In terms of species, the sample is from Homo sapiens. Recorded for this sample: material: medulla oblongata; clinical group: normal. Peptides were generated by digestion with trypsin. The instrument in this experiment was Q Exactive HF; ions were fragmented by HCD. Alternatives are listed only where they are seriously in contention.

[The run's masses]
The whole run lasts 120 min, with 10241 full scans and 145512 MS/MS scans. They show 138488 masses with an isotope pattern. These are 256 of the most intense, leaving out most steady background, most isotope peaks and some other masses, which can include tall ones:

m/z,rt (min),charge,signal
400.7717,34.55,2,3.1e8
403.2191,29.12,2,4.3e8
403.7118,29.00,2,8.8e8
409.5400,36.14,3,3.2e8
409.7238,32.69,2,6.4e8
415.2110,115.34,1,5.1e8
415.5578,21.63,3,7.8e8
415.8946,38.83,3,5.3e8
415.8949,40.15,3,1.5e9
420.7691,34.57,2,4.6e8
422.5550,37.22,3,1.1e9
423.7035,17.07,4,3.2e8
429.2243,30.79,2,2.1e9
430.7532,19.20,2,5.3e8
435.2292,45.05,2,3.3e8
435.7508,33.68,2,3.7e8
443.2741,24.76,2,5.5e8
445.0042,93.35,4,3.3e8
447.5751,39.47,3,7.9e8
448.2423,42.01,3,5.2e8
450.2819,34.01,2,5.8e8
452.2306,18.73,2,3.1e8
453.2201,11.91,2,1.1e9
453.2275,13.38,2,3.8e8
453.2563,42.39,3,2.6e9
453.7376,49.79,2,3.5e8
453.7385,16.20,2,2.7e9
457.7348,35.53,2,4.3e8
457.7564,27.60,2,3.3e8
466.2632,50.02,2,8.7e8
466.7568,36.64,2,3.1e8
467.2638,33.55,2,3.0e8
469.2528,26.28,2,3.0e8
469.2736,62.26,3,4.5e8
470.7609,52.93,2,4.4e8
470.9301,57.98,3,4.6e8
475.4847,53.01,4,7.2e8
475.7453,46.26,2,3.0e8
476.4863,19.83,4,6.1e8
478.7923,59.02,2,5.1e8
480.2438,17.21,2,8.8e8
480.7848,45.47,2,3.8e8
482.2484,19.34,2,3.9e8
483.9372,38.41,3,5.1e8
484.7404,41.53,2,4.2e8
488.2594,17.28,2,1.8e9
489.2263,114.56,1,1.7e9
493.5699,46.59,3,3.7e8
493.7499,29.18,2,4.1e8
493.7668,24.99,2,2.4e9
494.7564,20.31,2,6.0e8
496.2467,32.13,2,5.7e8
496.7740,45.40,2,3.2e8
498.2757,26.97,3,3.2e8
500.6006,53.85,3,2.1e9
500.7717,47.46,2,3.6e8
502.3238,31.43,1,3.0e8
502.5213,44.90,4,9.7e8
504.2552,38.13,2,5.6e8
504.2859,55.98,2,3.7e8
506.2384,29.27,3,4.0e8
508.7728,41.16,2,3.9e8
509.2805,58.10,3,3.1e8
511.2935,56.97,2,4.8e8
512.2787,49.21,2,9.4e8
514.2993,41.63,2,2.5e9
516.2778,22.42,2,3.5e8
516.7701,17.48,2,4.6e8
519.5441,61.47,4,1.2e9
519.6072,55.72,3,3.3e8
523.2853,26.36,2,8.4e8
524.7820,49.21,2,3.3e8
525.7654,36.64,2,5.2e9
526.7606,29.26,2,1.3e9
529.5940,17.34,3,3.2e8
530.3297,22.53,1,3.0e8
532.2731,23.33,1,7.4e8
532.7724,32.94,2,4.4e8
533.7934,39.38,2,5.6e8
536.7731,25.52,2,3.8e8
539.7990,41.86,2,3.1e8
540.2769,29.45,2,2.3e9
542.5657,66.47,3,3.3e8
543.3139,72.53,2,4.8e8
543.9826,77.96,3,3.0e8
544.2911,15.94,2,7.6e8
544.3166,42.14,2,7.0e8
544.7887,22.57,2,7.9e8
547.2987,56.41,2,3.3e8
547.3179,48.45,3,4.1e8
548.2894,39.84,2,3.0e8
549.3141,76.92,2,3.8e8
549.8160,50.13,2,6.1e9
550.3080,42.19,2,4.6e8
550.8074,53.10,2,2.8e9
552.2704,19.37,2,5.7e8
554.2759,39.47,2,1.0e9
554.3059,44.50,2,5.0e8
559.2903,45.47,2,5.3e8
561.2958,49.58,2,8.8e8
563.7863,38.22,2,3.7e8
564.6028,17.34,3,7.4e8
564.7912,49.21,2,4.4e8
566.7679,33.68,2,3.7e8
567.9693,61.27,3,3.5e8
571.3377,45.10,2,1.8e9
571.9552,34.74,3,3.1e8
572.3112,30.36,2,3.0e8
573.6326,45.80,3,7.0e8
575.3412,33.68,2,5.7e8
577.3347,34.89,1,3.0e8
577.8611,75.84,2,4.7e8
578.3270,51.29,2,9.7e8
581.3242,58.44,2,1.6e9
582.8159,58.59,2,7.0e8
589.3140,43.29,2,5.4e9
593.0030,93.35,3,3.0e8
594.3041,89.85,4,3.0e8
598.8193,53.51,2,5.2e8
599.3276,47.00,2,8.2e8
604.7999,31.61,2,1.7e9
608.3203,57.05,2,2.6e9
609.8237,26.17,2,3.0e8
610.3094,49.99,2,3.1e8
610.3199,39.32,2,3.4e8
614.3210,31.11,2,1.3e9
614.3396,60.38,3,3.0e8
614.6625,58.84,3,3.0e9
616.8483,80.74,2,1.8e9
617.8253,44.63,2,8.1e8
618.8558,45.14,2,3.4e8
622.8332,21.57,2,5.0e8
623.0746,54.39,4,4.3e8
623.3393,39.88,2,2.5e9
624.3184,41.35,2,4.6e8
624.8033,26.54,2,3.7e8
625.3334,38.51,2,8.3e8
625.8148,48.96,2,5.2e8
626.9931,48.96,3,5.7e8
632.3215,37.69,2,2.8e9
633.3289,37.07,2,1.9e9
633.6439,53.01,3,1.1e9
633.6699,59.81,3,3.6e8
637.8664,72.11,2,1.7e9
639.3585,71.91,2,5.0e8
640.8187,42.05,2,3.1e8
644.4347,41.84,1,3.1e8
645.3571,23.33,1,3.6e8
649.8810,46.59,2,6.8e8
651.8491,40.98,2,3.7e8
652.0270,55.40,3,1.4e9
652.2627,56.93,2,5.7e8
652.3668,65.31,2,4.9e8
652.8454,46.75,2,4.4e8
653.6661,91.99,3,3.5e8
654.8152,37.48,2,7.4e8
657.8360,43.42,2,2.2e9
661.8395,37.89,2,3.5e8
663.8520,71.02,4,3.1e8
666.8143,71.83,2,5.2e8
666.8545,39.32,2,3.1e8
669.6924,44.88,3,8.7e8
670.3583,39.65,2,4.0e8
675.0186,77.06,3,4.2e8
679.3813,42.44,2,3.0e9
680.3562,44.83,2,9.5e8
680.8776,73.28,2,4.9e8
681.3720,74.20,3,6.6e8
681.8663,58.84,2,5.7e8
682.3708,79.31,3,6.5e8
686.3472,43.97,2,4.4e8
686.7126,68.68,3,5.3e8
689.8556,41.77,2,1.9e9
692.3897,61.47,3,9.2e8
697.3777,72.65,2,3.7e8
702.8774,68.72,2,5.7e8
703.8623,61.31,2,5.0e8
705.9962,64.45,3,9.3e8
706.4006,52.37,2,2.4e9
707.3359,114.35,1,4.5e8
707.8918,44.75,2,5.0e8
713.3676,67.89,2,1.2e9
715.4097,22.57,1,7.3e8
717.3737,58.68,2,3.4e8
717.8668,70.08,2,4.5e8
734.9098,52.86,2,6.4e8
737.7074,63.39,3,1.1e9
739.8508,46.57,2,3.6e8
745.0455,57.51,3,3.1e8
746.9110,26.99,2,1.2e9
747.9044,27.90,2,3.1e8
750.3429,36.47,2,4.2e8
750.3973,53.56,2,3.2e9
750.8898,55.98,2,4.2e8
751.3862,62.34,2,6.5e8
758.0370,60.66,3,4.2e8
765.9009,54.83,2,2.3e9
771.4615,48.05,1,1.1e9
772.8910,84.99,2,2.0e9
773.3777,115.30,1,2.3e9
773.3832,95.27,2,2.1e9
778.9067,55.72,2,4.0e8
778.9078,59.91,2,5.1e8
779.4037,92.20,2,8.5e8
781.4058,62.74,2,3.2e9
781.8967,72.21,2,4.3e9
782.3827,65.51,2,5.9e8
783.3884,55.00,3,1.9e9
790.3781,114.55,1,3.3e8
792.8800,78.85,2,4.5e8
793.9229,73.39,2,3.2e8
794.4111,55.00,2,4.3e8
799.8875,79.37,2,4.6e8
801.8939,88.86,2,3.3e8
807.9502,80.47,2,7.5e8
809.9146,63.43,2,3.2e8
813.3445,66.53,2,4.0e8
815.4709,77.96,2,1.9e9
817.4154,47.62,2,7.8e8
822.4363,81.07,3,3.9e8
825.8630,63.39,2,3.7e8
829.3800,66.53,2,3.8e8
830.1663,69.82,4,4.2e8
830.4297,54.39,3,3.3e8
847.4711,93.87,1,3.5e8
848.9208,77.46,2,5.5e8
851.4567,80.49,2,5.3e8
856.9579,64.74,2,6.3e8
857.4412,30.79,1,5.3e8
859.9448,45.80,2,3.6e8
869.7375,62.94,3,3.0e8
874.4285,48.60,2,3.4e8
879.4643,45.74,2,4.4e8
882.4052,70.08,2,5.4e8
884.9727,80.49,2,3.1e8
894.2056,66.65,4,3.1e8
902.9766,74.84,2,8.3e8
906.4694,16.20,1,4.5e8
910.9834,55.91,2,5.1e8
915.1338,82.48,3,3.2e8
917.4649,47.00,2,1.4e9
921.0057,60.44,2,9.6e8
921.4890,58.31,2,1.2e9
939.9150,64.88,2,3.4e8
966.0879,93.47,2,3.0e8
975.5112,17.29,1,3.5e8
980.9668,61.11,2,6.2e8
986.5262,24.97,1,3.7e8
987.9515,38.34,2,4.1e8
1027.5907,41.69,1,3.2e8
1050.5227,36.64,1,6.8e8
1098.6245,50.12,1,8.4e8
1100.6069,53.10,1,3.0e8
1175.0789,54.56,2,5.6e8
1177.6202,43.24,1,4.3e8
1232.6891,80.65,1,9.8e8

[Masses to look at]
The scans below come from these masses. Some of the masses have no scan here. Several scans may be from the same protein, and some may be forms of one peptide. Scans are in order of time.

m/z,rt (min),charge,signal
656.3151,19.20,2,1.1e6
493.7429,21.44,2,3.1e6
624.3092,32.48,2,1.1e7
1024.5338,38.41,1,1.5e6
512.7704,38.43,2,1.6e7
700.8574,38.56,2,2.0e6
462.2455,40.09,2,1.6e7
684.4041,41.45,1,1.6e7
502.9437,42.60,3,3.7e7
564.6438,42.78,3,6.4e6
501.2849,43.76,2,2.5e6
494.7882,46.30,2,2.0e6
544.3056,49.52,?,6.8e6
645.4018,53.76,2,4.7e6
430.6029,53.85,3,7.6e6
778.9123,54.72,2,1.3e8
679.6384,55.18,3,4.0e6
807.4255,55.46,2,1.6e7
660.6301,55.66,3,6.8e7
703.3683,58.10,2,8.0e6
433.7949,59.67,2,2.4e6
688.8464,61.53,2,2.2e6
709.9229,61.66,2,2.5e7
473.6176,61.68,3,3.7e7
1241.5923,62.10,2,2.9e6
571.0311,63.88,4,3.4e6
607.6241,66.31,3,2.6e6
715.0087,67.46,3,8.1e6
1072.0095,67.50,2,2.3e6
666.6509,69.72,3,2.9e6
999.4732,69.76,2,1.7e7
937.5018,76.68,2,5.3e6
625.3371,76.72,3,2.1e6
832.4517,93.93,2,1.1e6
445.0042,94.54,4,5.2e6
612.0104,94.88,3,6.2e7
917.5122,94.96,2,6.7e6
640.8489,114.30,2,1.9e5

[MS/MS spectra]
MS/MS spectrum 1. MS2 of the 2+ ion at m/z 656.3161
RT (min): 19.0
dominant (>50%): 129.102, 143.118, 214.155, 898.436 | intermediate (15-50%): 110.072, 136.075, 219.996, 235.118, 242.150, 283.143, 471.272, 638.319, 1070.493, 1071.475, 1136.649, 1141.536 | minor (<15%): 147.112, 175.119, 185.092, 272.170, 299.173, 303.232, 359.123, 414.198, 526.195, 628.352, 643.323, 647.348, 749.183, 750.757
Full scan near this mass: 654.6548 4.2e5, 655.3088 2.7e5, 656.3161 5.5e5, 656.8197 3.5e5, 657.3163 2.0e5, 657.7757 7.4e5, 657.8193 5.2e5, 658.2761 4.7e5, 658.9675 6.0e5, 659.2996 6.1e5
Peak assignments:
mz,ion
175.12,y1
272.17,y2
471.27,y5
643.32,y7
898.44,y10
1070.49,y12
1141.54,y13
242.15,b2
299.17,b3
414.20,b4
143.12,a1
214.16,a2
185.09,internal PS
Likeliest peptide: [+57.0215]-LAGDPSAGDGAAPR, moderate

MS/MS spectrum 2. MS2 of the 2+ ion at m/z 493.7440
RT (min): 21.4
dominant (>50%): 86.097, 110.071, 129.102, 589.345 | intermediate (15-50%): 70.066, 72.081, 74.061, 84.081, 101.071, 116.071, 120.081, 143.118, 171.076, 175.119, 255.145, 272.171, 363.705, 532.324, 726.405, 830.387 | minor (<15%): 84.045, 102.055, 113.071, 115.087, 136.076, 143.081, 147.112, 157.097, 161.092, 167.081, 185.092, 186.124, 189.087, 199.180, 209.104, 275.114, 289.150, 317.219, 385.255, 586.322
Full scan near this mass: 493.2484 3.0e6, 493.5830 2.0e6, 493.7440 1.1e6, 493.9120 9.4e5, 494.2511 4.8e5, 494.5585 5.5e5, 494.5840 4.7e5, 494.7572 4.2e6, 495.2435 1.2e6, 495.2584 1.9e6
Peak assignments:
mz,ion
147.11,y1
317.22,y3
586.32,y6
830.39,y8
157.10,b2
129.10,a2
70.07,imm(P)
72.08,imm(V)
84.05,imm(E-H2O)
84.08,imm(K-NH3)
86.10,imm(L/I)
102.06,imm(E)
Likeliest peptide: GVDEGPN[+0.9840]GLK, low

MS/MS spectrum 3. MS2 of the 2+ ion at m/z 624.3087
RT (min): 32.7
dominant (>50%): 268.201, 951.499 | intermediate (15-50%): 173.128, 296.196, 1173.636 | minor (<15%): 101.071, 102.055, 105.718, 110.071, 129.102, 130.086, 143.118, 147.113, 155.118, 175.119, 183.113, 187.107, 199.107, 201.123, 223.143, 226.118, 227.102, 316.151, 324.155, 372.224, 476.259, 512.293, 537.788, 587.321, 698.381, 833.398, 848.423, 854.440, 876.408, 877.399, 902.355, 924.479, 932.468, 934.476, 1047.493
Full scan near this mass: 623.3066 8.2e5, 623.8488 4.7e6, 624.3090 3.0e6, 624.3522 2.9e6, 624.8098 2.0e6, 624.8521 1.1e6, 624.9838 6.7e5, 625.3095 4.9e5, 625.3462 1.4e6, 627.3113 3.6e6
Peak assignments:
mz,ion
147.11,y1
833.40,y7
932.47,y8
1047.49,y9
201.12,b2
316.15,b3
129.10,y1-H2O
130.09,y1-NH3
183.11,b2-H2O
173.13,a2
101.07,imm(Q)
102.06,imm(E)
Likeliest peptide: SLDVNQDSELK, high

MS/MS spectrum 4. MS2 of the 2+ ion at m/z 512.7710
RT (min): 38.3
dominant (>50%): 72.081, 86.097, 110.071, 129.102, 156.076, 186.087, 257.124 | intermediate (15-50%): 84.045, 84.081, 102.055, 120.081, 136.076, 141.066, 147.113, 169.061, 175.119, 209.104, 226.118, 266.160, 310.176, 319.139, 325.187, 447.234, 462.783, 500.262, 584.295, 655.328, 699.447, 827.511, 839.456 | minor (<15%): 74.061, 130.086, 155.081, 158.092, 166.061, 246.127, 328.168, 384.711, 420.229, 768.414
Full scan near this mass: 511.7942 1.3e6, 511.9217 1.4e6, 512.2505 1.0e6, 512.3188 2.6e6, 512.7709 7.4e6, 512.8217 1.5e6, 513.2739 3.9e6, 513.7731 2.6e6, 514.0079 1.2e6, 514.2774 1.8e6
Peak assignments:
mz,ion
156.08,y1
319.14,y2
447.23,y3
584.30,y4
655.33,y5
328.17,y5 2+
768.41,y6
384.71,y6 2+
839.46,y7
420.23,y7 2+
186.09,b2
257.12,b3
169.06,b2-NH3
158.09,a2
209.10,internal AH
266.16,internal HK
500.26,internal AHKY
84.08,imm(K-NH3)
86.10,imm(L/I)
110.07,imm(H)
136.08,imm(Y)
Likeliest peptide: ANALAHKYH, very high

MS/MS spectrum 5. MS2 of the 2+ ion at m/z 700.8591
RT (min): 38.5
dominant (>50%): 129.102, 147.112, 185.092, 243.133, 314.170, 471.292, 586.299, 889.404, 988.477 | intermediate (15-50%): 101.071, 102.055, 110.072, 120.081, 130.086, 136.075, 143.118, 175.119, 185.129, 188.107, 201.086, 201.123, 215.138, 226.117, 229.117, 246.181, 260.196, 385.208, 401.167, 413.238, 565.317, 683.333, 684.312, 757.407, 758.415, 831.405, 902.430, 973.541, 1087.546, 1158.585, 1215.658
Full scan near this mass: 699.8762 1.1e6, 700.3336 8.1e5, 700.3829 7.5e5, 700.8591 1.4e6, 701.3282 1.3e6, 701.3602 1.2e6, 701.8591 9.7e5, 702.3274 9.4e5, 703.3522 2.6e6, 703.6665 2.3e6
Peak assignments:
mz,ion
147.11,y1
246.18,y2
471.29,y4
889.40,y7
988.48,y8
1087.55,y9
1158.59,y10
243.13,b2
314.17,b3
413.24,b4
129.10,y1-H2O
130.09,y1-NH3
215.14,a2
101.07,imm(Q)
102.06,imm(E)
Likeliest peptide: LEAVVC[+57.0215]EEPQVK, very high

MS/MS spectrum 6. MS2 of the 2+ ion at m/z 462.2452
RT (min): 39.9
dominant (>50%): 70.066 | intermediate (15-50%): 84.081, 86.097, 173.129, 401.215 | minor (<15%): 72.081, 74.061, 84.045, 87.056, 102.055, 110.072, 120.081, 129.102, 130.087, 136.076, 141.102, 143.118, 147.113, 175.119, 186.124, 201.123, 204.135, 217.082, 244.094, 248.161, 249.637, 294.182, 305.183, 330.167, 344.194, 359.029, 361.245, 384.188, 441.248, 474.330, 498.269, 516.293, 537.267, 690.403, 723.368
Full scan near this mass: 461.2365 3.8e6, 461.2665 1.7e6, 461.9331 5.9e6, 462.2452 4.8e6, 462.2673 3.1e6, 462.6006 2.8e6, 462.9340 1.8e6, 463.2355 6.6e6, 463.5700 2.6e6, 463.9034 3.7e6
Peak assignments:
mz,ion
147.11,y1
294.18,y2
537.27,y4
723.37,y6
201.12,b2
129.10,y1-H2O
130.09,y1-NH3
173.13,a2
72.08,imm(V)
84.05,imm(E-H2O)
84.08,imm(K-NH3)
86.10,imm(L/I)
87.06,imm(N)
102.06,imm(E)
120.08,imm(F)
Likeliest peptide: SLSVNEFK, low

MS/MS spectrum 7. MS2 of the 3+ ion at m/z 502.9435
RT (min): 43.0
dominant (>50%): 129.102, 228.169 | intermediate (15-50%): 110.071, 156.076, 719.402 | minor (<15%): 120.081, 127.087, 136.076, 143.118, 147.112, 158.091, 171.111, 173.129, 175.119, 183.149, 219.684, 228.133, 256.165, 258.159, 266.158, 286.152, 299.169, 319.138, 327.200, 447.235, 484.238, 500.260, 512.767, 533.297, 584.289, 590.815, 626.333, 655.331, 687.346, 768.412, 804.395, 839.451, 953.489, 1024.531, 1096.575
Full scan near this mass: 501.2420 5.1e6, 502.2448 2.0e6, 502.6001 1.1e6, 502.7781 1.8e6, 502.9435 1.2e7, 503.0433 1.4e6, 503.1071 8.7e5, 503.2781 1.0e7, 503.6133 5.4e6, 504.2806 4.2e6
Compared with scan 4, this peptide measures about 482.28 Da heavier. The peaks in common include that scan's y1, y2, y3, y4, y5, y6 and y7.
Peak assignments:
mz,ion
156.08,y1
319.14,y2
447.24,y3
584.29,y4
655.33,y5
768.41,y6
839.45,y7
953.49,y8
1024.53,y9
512.77,y9 2+
590.82,y11 2+
626.33,y12 2+
256.17,b2
327.20,b3
129.10,a1
228.17,a2
143.12,internal VA-CO
171.11,internal VA
228.13,internal VAG
266.16,internal HK
299.17,internal NAL
500.26,internal AHKY
110.07,imm(H)
136.08,imm(Y)
Likeliest peptide: [+57.0215]-VVAGVANALAHKYH, moderate

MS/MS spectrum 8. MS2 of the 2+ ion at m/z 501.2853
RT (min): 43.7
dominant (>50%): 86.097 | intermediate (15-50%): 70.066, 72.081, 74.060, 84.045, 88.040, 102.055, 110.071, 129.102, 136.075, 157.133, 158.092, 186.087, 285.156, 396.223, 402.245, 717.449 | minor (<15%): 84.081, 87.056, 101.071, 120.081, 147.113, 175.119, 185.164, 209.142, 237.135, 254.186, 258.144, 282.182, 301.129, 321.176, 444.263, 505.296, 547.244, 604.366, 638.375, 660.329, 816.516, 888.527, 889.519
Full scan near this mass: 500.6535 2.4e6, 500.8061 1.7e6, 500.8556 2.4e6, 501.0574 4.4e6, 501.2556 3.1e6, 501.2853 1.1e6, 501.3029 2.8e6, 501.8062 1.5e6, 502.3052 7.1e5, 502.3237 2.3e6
Peak assignments:
mz,ion
147.11,y1
321.18,y3
505.30,y5
604.37,y6
129.10,y1-H2O
74.06,a1
396.22,internal PQAV
70.07,imm(P)
72.08,imm(V)
84.05,imm(Q-NH3)
84.08,imm(K-NH3)
86.10,imm(L/I)
101.07,imm(Q)
Likeliest peptide: TPQAVALSSK, high

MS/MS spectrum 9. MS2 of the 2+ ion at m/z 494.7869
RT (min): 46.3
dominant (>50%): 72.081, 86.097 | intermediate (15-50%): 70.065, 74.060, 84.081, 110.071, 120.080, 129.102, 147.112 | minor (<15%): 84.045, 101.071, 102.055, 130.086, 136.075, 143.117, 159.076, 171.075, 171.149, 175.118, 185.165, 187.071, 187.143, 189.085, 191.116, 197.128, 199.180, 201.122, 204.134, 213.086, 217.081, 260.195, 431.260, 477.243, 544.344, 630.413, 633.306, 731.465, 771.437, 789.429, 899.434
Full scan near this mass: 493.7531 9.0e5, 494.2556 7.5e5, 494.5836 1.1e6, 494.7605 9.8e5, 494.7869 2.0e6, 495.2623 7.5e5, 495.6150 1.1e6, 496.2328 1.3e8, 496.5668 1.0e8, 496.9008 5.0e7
Peak assignments:
mz,ion
147.11,y1
260.20,y2
630.41,y6
731.47,y7
187.07,b2
129.10,y1-H2O
130.09,y1-NH3
159.08,a2
74.06,imm(T)
84.08,imm(K-NH3)
86.10,imm(L/I)
Likeliest peptide: AN[+0.9840]ATGISLIK, high

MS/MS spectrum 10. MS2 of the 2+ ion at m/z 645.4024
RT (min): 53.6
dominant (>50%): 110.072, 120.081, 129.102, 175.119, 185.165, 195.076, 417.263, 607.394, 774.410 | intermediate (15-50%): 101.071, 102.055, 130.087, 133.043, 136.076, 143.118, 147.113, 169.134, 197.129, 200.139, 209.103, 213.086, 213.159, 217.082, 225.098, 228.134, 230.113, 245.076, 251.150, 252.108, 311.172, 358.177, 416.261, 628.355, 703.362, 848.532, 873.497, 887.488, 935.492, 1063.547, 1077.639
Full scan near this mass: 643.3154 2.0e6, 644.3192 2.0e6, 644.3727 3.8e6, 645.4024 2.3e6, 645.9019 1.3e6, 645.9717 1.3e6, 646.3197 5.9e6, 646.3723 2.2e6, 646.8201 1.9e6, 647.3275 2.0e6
Peak assignments:
mz,ion
147.11,y1
607.39,y5
848.53,y7
1077.64,y9
213.16,b2
129.10,y1-H2O
130.09,y1-NH3
416.26,y7-NH3 2+
185.17,a2
101.07,imm(Q)
110.07,imm(H)
Likeliest peptide: LVTQQLPHLLK, moderate

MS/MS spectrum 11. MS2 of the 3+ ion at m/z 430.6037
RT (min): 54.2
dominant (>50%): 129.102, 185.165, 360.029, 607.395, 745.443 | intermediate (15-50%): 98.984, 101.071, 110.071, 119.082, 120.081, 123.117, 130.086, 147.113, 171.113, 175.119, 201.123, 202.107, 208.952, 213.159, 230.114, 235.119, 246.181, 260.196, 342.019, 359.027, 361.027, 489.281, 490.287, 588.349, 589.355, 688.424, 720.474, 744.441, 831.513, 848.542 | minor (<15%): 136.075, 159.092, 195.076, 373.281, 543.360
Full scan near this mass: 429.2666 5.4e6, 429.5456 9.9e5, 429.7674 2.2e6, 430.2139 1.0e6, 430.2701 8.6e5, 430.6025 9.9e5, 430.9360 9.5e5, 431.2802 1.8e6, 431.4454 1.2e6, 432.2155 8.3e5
Peak assignments:
mz,ion
147.11,y1
260.20,y2
373.28,y3
607.40,y5
720.47,y6
848.54,y7
213.16,b2
129.10,y1-H2O
130.09,y1-NH3
831.51,y7-NH3
185.17,a2
101.07,imm(Q)
110.07,imm(H)
Likeliest peptide: LVTQQLPHLLK, very high

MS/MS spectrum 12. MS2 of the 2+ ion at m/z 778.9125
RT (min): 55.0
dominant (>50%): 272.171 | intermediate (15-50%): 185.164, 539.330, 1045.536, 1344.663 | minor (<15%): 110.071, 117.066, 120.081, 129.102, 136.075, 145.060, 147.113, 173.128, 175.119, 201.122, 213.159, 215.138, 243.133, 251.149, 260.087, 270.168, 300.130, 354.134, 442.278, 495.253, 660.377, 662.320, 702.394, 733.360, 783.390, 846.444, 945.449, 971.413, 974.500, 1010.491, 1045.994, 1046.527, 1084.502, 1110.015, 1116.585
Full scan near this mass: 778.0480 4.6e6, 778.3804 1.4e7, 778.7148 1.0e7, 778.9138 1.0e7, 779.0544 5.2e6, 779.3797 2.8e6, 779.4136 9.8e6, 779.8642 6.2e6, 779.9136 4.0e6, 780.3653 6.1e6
Peak assignments:
mz,ion
175.12,y1
272.17,y2
662.32,y5
733.36,y6
846.44,y7
974.50,y8
1045.54,y9
1116.59,y10
1344.66,y13
213.16,b2
495.25,b6-NH3
185.16,a2
300.13,internal GGNA
120.08,imm(F)
Likeliest peptide: IVGGNAAQLAQFDPR, very high

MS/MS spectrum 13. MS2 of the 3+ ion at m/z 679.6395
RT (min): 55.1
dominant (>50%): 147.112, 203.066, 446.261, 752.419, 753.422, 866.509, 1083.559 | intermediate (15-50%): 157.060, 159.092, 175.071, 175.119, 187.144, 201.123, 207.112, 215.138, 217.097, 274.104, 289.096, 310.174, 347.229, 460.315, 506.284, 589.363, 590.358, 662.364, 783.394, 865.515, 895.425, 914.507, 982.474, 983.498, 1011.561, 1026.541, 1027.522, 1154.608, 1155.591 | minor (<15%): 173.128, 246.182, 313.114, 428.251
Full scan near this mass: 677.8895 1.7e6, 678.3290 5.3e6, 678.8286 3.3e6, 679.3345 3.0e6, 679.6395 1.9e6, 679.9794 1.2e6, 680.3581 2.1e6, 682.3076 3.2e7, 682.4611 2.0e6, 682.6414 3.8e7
Peak assignments:
mz,ion
147.11,y1
895.43,y8
982.47,y9
201.12,y2-NH3
217.10,b2-H2O
207.11,a2
159.09,imm(W)
Likeliest peptide: FSGWYDADLSPAGH[+57.0215]EEAK, very low

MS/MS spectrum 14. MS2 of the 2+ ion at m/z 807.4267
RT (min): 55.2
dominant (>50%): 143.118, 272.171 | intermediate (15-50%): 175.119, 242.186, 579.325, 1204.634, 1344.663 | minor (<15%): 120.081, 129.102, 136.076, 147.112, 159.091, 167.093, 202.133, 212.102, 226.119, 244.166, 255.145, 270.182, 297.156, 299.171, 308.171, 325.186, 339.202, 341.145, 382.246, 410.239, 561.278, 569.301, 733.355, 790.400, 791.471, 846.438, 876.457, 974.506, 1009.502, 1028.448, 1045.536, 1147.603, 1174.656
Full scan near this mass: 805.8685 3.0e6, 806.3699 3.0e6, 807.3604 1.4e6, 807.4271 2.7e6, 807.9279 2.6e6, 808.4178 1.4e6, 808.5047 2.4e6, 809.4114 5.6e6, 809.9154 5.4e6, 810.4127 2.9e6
Against scan 12, this peptide measures about 57.03 Da heavier. Shared peaks include scan 12's y1, y2, y6, y7, y8, y9 and y13. Shifted by that mass: scan 12's b2 to 270.18.
Peak assignments:
mz,ion
175.12,y1
272.17,y2
733.36,y6
846.44,y7
974.51,y8
1045.54,y9
1344.66,y13
270.18,b2
569.30,b6
255.15,y2-NH3
143.12,a1
242.19,a2
120.08,imm(F)
Likeliest peptide: [+57.0215]-IVGGNAAQLAQFDPR, moderate

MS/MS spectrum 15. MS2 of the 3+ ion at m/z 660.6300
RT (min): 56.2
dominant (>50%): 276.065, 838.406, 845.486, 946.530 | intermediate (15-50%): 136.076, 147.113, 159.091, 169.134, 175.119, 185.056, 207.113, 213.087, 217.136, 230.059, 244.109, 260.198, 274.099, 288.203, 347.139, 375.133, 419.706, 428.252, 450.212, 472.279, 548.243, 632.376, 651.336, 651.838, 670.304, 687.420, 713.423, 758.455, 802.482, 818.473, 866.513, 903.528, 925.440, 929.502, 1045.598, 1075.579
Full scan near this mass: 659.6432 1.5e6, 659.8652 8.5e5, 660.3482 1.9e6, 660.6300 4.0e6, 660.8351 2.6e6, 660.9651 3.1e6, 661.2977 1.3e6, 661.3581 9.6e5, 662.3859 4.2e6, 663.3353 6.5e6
Peak assignments:
mz,ion
147.11,y1
838.41,y8
419.71,y8 2+
925.44,y9
207.11,a2
136.08,imm(Y)
159.09,imm(W)
Likeliest peptide: FSGWYDADLSPAGHEEAK, low

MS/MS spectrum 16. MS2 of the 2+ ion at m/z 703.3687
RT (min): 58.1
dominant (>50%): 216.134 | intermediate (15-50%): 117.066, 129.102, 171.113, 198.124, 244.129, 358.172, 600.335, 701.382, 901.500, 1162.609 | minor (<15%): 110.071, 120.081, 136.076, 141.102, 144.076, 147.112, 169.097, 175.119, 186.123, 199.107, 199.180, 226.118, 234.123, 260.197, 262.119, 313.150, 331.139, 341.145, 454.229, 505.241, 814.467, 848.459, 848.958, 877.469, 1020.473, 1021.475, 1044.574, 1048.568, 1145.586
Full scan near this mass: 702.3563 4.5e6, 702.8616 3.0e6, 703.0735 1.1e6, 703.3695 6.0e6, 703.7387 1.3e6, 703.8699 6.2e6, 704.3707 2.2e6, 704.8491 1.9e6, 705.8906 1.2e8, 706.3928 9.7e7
Peak assignments: no ion series assigned
Likeliest peptide: no peptide assigned

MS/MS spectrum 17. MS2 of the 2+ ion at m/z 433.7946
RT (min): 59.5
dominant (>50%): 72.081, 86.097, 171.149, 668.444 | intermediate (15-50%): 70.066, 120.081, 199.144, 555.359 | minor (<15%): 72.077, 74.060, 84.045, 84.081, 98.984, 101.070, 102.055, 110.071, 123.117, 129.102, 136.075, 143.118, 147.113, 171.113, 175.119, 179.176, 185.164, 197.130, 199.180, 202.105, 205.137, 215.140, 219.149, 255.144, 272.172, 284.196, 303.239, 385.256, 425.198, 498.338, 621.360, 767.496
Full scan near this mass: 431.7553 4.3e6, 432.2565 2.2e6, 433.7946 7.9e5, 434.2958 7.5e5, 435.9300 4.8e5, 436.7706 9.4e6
Peak assignments:
mz,ion
175.12,y1
272.17,y2
385.26,y3
498.34,y4
555.36,y5
668.44,y6
199.14,b2
255.14,y2-NH3
171.15,a2
143.12,internal LG-CO
171.11,internal LG
284.20,internal LGL
70.07,imm(P)
72.08,imm(V)
86.10,imm(L/I)
Likeliest peptide: VVLGLLPR, very high

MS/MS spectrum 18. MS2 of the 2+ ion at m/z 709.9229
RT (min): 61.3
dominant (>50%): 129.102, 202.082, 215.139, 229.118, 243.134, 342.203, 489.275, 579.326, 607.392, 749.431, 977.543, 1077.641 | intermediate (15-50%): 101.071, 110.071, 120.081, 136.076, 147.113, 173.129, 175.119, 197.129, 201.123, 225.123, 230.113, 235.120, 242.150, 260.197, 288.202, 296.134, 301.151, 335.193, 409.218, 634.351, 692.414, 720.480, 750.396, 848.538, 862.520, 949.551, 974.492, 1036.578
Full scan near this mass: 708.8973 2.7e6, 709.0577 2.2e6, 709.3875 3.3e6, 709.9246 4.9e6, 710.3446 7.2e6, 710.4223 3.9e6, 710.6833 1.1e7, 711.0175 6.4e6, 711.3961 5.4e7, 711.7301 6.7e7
Relative to scan 11, the neutral mass is about 129.04 Da heavier. The peaks in common include scan 11's y1, y2, y5, y6 and y7. Moved by the same mass: that scan's b2 to 342.20 (b3 here).
Peak assignments:
mz,ion
147.11,y1
260.20,y2
607.39,y5
720.48,y6
848.54,y7
1077.64,y9
243.13,b2
342.20,b3
129.10,y1-H2O
225.12,b2-H2O
215.14,a2
101.07,imm(Q)
110.07,imm(H)
Likeliest peptide: ELVTQQLPHLLK, very high
Further peaks fit a co-eluting peptide: SNVASSAAC[+57.0215]SSASSLGLGLAYR/3 at m/z 710.34, with y1 175.12, b2 202.08, b3 301.15, y3 409.22, y5 579.33, y6 692.41, y7 749.43, y8 862.52, y9 949.55, y10 1036.58

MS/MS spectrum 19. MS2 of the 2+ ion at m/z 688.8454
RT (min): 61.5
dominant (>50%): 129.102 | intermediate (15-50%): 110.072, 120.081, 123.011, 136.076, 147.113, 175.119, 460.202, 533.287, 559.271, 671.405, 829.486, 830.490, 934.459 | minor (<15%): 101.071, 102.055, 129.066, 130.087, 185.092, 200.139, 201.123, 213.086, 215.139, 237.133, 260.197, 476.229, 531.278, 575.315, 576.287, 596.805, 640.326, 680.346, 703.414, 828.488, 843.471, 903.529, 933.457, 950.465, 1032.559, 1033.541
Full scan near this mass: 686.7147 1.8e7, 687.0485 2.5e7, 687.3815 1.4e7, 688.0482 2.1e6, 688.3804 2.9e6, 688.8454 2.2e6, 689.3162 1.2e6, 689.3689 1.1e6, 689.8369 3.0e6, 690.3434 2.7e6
Peak assignments:
mz,ion
175.12,y1
575.32,y5
703.41,y6
903.53,y8
1032.56,y9
596.81,y10 2+
640.33,y11 2+
185.09,b2
102.06,imm(E)
Likeliest peptide: PSC[+57.0215]ESLKDTIAR, high

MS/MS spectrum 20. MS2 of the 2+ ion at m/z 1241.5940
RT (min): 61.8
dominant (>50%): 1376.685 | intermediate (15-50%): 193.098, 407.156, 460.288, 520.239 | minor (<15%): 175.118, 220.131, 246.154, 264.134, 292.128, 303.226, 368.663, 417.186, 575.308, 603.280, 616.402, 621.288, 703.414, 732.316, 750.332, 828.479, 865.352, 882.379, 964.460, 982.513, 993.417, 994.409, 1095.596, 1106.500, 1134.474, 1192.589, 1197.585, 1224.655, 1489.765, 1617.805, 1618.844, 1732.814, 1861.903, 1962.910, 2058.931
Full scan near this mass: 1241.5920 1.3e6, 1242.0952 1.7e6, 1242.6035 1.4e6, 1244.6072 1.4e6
Compared with scan 19, the neutral mass is about 1105.50 Da heavier. Recurring here: that scan's y1, y5 and y6.
Peak assignments:
mz,ion
175.12,y1
246.15,y2
460.29,y4
575.31,y5
703.41,y6
1192.59,y10
1376.69,y12
1489.77,y13
1617.81,y14
1861.90,y16
1962.91,y17
292.13,b2
407.16,b3
520.24,b4
621.29,b5
750.33,b6
865.35,b7
993.42,b8
1106.50,b9
603.28,b5-H2O
732.32,b6-H2O
193.10,a1
264.13,a2
Likeliest peptide: [+57.0215]-YADLTEDQLPSC[+57.0215]ESLKDTIAR, moderate

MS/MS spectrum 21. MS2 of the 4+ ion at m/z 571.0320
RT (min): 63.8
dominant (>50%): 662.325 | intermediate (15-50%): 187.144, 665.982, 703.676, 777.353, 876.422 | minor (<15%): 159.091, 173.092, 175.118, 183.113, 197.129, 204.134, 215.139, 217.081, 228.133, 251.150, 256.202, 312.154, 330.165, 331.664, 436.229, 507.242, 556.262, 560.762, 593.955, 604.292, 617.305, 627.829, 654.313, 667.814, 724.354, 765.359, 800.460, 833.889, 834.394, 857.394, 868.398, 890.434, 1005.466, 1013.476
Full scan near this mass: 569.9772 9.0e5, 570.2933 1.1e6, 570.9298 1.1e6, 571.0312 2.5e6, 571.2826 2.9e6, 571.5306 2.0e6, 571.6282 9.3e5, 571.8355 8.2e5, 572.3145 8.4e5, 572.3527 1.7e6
Peak assignments:
mz,ion
175.12,y1
436.23,y3
662.33,y5
331.66,y5 2+
777.35,y6
876.42,y7
1013.48,y8
507.24,y8 2+
627.83,y10 2+
765.36,y12 2+
833.89,y13 2+
556.26,y13 3+
890.43,y14 2+
593.96,y14 3+
665.98,y16 3+
703.68,y17 3+
173.09,b2
187.14,internal TL-CO
197.13,internal TL-H2O
215.14,internal TL
217.08,internal SE
251.15,internal LH
312.15,internal VDP
330.17,internal LSE
834.39,y13 2+ M+1
Likeliest peptide: ATLSELHC[+57.0215]DKLHVDPENFR, very high

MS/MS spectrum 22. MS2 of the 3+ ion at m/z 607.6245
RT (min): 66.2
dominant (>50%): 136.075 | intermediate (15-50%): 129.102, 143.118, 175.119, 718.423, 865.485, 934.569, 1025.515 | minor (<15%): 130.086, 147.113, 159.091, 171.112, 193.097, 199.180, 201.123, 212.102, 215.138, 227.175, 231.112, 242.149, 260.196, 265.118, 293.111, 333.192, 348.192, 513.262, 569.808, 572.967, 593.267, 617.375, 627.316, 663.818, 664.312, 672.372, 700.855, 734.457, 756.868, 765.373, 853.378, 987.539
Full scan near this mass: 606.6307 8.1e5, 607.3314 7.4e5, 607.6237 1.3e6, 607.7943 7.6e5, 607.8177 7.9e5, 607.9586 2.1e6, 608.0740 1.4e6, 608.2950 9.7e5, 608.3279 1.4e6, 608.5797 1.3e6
Peak assignments:
mz,ion
175.12,y1
617.38,y5
718.42,y6
865.49,y7
1025.52,y8
513.26,y8 2+
569.81,y9 2+
627.32,y10 2+
700.86,y11 2+
765.37,y12 2+
756.87,y12-NH3 2+
265.12,internal YE-CO
293.11,internal YE
136.08,imm(Y)
Likeliest peptide: AGYEFDIC[+57.0215]FTSVQKR, very high

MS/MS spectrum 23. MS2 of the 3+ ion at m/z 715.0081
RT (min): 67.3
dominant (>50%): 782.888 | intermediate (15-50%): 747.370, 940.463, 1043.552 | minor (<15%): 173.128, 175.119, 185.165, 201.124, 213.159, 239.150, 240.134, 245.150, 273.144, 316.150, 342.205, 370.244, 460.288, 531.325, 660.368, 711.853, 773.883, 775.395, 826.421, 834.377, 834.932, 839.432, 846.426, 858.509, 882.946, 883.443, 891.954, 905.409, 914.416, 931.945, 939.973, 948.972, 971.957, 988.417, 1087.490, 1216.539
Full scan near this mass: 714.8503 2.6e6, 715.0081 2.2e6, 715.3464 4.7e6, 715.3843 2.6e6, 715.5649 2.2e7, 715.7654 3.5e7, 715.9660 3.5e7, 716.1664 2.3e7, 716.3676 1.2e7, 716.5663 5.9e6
Peak assignments:
mz,ion
175.12,y1
914.42,y6
971.96,y15 2+
201.12,b2
316.15,b3
988.42,b9
173.13,a2
Likeliest peptide: SLDVNQDSELKFNEYWR, high

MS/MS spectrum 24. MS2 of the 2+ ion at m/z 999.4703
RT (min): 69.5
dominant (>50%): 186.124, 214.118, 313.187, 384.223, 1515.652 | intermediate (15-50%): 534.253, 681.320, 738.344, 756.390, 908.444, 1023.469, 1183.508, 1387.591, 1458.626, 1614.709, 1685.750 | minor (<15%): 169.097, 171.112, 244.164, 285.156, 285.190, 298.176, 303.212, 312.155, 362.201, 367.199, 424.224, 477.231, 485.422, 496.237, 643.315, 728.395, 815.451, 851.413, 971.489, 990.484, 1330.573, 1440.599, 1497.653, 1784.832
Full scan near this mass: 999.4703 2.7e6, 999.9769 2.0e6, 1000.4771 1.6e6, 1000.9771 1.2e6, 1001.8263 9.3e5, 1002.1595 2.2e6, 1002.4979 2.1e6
Peak assignments:
mz,ion
362.20,y3
477.23,y4
534.25,y5
681.32,y6
738.34,y7
851.41,y8
908.44,y9
1023.47,y10
1183.51,y11
1330.57,y12
1387.59,y13
1458.63,y14
1515.65,y15
1614.71,y16
1685.75,y17
1784.83,y18
214.12,b2
313.19,b3
384.22,b4
815.45,b9
1440.60,y14-H2O
1497.65,y15-H2O
367.20,b4-NH3
186.12,a2
285.19,a3
990.48,precursor-H2O 2+
171.11,internal VA
285.16,internal VGAG
Likeliest peptide: NVVAVGAGFC[+57.0215]DGLGFGDNTK, very high

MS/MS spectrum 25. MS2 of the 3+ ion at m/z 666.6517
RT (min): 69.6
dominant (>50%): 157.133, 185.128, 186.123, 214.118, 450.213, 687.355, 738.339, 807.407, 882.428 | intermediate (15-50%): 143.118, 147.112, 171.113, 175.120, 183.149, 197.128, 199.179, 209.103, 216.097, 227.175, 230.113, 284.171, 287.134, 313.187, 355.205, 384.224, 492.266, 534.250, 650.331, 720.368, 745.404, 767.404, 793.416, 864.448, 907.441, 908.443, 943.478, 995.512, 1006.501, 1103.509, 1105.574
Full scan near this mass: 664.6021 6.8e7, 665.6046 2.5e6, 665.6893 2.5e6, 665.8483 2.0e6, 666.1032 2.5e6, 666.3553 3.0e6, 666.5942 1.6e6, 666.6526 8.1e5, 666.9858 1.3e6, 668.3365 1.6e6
Same neutral mass as scan 24, at another charge and at about the same time. Recurring here: that scan's b2, b3, b4, y5, y7 and y9.
Peak assignments:
mz,ion
147.11,y1
534.25,y5
738.34,y7
908.44,y9
214.12,b2
313.19,b3
384.22,b4
230.11,y4-H2O 2+
186.12,a2
Likeliest peptide: NVVAVGAGFC[+57.0215]DGLGFGDNTK, high

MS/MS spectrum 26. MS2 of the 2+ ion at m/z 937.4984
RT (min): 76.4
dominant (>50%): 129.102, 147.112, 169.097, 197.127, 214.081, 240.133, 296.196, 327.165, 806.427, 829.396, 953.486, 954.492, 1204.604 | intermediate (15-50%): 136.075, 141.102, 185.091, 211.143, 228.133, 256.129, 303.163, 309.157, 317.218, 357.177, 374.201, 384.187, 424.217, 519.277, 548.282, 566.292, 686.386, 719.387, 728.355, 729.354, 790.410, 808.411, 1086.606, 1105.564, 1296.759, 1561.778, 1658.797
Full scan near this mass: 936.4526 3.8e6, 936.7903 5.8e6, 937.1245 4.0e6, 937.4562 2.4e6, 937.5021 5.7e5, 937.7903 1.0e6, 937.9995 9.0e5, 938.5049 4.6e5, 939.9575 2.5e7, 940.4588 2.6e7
Peak assignments:
mz,ion
147.11,y1
548.28,y5
790.41,y7
1105.56,y10
1204.60,y11
129.10,y1-H2O
197.13,b2-H2O
296.20,b3-H2O
Likeliest peptide: ITVVQEVDTVEIC[+57.0215]GALK, high

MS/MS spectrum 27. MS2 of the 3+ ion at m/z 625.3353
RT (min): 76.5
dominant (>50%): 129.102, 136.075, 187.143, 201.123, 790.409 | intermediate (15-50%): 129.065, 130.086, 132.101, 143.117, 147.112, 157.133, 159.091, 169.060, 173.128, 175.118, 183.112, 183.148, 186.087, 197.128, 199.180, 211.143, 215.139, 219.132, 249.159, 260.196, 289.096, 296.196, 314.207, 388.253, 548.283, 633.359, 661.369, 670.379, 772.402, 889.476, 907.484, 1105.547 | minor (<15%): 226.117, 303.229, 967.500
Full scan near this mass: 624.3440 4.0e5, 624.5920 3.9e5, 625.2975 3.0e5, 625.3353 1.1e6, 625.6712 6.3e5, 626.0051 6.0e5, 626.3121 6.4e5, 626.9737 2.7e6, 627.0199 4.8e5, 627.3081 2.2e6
The same neutral mass as scan 26, in a different charge state and at about the same time. The peaks in common include that scan's y1, y5, y7 and y10.
Peak assignments:
mz,ion
147.11,y1
260.20,y2
388.25,y4
548.28,y5
661.37,y6
790.41,y7
889.48,y8
1105.55,y10
215.14,b2
314.21,b3
670.38,b6
129.10,y1-H2O
130.09,y1-NH3
772.40,y7-H2O
197.13,b2-H2O
296.20,b3-H2O
967.50,b9-H2O
187.14,a2
129.07,internal GA
173.13,internal TV-CO
183.11,internal TV-H2O
201.12,internal TV
289.10,internal C[+57.0215]GA
Likeliest peptide: ITVVQEVDTVEIC[+57.0215]GALK, very high

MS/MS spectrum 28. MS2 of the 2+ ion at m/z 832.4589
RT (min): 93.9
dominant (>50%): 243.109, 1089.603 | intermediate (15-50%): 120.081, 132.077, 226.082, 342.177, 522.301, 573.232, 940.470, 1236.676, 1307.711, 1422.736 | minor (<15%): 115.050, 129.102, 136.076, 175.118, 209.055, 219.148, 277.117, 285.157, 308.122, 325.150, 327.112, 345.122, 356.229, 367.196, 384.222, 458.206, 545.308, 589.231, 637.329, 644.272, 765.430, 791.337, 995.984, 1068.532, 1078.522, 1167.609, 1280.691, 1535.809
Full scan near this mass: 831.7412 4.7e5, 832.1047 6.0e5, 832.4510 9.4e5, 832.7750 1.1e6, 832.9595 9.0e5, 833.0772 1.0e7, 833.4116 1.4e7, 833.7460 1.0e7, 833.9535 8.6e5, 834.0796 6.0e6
Peak assignments:
mz,ion
1068.53,y9
1167.61,y10
1280.69,y11
285.16,b3
384.22,b4
129.10,y1-H2O
367.20,b4-NH3
356.23,a4
120.08,imm(F)
Likeliest peptide: LGNVLVC[+57.0215]VLAHHFGK, moderate

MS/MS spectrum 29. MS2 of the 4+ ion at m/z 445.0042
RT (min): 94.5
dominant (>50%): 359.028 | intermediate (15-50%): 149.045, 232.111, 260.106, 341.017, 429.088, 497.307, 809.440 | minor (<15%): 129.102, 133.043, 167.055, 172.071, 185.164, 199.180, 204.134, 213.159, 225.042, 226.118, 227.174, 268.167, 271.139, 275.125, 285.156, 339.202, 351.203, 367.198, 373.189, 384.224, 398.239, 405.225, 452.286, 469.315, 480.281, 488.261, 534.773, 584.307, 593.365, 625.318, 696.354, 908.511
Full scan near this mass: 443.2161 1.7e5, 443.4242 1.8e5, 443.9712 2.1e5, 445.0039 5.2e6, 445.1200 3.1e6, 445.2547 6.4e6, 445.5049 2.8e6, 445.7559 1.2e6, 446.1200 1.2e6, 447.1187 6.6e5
Peak assignments:
mz,ion
204.13,y2
351.20,y3
488.26,y4
625.32,y5
696.35,y6
809.44,y7
405.23,y7 2+
908.51,y8
534.77,y9 2+
584.31,y10 2+
227.17,b2
398.24,b4
497.31,b5
129.10,y1-H2O
480.28,b5-NH3
593.37,b6-NH3
199.18,a2
469.32,a5
271.14,internal GNV
285.16,internal LGN
373.19,internal LVC[+57.0215]
384.22,internal LGNV
133.04,imm(C(cam))
Likeliest peptide: LLGNVLVC[+57.0215]VLAHHFGK, very high

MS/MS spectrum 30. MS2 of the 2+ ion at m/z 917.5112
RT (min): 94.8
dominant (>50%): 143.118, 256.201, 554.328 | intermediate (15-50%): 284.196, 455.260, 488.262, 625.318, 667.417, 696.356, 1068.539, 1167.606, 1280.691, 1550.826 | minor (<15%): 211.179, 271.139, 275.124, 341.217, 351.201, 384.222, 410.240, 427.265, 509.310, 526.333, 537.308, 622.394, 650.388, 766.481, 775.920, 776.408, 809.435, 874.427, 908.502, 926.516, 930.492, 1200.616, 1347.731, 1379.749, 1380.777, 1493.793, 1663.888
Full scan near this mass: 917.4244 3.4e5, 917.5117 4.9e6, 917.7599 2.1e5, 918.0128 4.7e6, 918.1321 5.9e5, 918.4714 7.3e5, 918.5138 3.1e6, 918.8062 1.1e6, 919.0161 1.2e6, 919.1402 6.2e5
Against scan 29, this peptide measures about 57.02 Da heavier. Recurring here: scan 29's y3, y4, y5, y6, y7 and y8. Shifted by that mass: scan 29's b2 to 284.20, b4 to 455.26, b5 to 554.33.
Peak assignments:
mz,ion
351.20,y3
488.26,y4
625.32,y5
696.36,y6
809.44,y7
908.50,y8
1068.54,y9
1167.61,y10
1280.69,y11
1379.75,y12
1493.79,y13
1550.83,y14
775.92,y14 2+
1663.89,y15
284.20,b2
341.22,b3
455.26,b4
554.33,b5
667.42,b6
766.48,b7
926.52,b8
537.31,b5-NH3
650.39,b6-NH3
143.12,a1
256.20,a2
427.27,a4
526.33,a5
271.14,internal GNV
275.12,internal HH
384.22,internal LGNV
Likeliest peptide: [+57.0215]-LLGNVLVC[+57.0215]VLAHHFGK, moderate

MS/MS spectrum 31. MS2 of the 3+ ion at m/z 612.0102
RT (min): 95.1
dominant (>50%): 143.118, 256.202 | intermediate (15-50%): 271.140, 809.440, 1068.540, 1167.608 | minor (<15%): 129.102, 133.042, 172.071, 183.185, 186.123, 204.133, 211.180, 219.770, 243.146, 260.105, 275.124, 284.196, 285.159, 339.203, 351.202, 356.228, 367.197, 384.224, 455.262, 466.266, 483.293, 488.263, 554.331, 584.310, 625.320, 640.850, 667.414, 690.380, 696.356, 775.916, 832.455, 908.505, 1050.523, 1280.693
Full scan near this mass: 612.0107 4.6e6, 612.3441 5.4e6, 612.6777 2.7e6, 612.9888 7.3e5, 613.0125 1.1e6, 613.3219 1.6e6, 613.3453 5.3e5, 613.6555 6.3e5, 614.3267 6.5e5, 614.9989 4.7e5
Compared with scan 29, this peptide measures about 57.02 Da heavier. The peaks in common include scan 29's y2, y3, y4, y5, y6, y7, y8 and y10 2+. Moved by the same mass: scan 29's b2 to 284.20, b4 to 455.26, b5 to 554.33.
Peak assignments:
mz,ion
204.13,y2
351.20,y3
488.26,y4
625.32,y5
696.36,y6
809.44,y7
908.51,y8
1068.54,y9
1167.61,y10
584.31,y10 2+
1280.69,y11
640.85,y11 2+
690.38,y12 2+
775.92,y14 2+
832.46,y15 2+
284.20,b2
455.26,b4
554.33,b5
667.41,b6
129.10,y1-H2O
186.12,y2-H2O
143.12,a1
256.20,a2
172.07,internal GN
260.11,internal VC[+57.0215]
271.14,internal GNV
275.12,internal HH
384.22,internal LGNV
133.04,imm(C(cam))
Likeliest peptide: [+57.0215]-LLGNVLVC[+57.0215]VLAHHFGK, high

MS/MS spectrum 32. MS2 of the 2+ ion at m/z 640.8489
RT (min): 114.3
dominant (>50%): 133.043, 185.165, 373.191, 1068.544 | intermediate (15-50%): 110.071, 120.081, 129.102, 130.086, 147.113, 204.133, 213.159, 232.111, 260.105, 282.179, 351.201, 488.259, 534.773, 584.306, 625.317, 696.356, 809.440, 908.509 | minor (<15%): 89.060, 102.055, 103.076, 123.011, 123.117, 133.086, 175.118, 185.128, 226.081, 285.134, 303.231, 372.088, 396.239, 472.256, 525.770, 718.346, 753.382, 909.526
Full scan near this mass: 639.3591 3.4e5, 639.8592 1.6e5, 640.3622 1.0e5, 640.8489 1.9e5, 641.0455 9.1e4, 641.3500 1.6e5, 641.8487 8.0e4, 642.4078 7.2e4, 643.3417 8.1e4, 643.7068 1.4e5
Compared with scan 29, this peptide measures about 496.30 Da lighter. The peaks in common include that scan's y3, y4, y5, y6, y7, y8, y9 2+ and y10 2+.
Peak assignments:
mz,ion
147.11,y1
204.13,y2
351.20,y3
488.26,y4
625.32,y5
696.36,y6
809.44,y7
908.51,y8
1068.54,y9
534.77,y9 2+
584.31,y10 2+
213.16,b2
373.19,b3
472.26,b4
129.10,y1-H2O
130.09,y1-NH3
185.17,a2
185.13,internal LA
232.11,internal VC[+57.0215]-CO
260.11,internal VC[+57.0215]
285.13,internal HF
110.07,imm(H)
120.08,imm(F)
133.04,imm(C(cam))
Likeliest peptide: LVC[+57.0215]VLAHHFGK, very high

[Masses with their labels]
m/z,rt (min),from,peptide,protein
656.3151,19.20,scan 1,[+57.0215]-LAGDPSAGDGAAPR (uncertain),"PDXP, if the peptide is right"
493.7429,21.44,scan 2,GVDEGPN[+0.9840]GLK (uncertain),"GPD1, if the peptide is right"
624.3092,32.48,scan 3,SLDVNQDSELK,S100A13
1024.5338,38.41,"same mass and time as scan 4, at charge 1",ANALAHKYH,HBB (or a close relative)
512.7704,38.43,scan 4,ANALAHKYH,HBB (or a close relative)
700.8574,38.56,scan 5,LEAVVC[+57.0215]EEPQVK,CD99L2
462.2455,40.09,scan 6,SLSVNEFK (uncertain),"S100A13, if the peptide is right"
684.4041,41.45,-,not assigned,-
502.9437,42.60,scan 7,[+57.0215]-VVAGVANALAHKYH (uncertain),"HBB (or a close relative), if the peptide is right"
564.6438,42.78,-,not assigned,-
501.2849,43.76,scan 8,TPQAVALSSK,CYC1
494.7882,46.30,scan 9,AN[+0.9840]ATGISLIK,GPD1
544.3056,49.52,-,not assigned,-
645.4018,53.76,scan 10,LVTQQLPHLLK (uncertain),"S100A13, if the peptide is right"
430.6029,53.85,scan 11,LVTQQLPHLLK,S100A13
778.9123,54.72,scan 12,IVGGNAAQLAQFDPR,GPD1
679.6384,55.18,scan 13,FSGWYDADLSPAGH[+57.0215]EEAK (only a guess),"PGAM1, if the peptide is right"
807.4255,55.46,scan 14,[+57.0215]-IVGGNAAQLAQFDPR (uncertain),"GPD1, if the peptide is right"
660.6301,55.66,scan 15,FSGWYDADLSPAGHEEAK (uncertain),"PGAM1, if the peptide is right"
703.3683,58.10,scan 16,not assigned,-
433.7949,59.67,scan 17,VVLGLLPR,PAFAH1B3
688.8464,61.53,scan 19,PSC[+57.0215]ESLKDTIAR,PGAM1
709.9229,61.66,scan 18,ELVTQQLPHLLK,S100A13
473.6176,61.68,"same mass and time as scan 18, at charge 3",ELVTQQLPHLLK,S100A13
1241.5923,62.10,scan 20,[+57.0215]-YADLTEDQLPSC[+57.0215]ESLKDTIAR (uncertain),"PGAM1, if the peptide is right"
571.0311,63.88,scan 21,ATLSELHC[+57.0215]DKLHVDPENFR,HBB (or a close relative)
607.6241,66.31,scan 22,AGYEFDIC[+57.0215]FTSVQKR,PGAM1
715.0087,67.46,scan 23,SLDVNQDSELKFNEYWR,S100A13
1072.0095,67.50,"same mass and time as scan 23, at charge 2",SLDVNQDSELKFNEYWR,S100A13
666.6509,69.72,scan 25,NVVAVGAGFC[+57.0215]DGLGFGDNTK,GPD1
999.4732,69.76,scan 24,NVVAVGAGFC[+57.0215]DGLGFGDNTK,GPD1
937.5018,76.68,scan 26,ITVVQEVDTVEIC[+57.0215]GALK,GPD1
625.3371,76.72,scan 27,ITVVQEVDTVEIC[+57.0215]GALK,GPD1
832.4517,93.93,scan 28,LGNVLVC[+57.0215]VLAHHFGK (uncertain),"HBB (or a close relative), if the peptide is right"
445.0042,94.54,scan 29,LLGNVLVC[+57.0215]VLAHHFGK,HBB (or a close relative)
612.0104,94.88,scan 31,[+57.0215]-LLGNVLVC[+57.0215]VLAHHFGK,HBB (or a close relative)
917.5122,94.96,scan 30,[+57.0215]-LLGNVLVC[+57.0215]VLAHHFGK (uncertain),"HBB (or a close relative), if the peptide is right"
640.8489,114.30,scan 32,LVC[+57.0215]VLAHHFGK,HBB (or a close relative)

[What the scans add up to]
- Scans 3, 11, 18 and 23: 4 peptides of Protein S100-A13 (S100A13, Q99584). These scans cover residues 40-51 and 62-78 of its 98 residues. Scans 6 and 10 may belong here too.
- Scans 4, 21, 29, 31 and 32: 4 peptides of Hemoglobin subunit beta (HBB, P68871). These scans cover residues 87-121 and 139-147 of its 147 residues. 1 of the peptides could also come from a close relative. Scans 7, 28 and 30 may belong here too.
- Scans 9, 12, 24, 25, 26 and 27: 4 peptides of Glycerol-3-phosphate dehydrogenase [NAD(+)], cytoplasmic (GPD1, P21695). These scans cover residues 21-35, 111-120 and 188-224 of its 349 residues. Scans 2 and 14 may belong here too.
- Scans 19 and 22: 2 peptides of Phosphoglycerate mutase 1 (PGAM1, P18669). These scans cover residues 48-62 and 151-162 of its 254 residues. Scans 13, 15 and 20 may belong here too.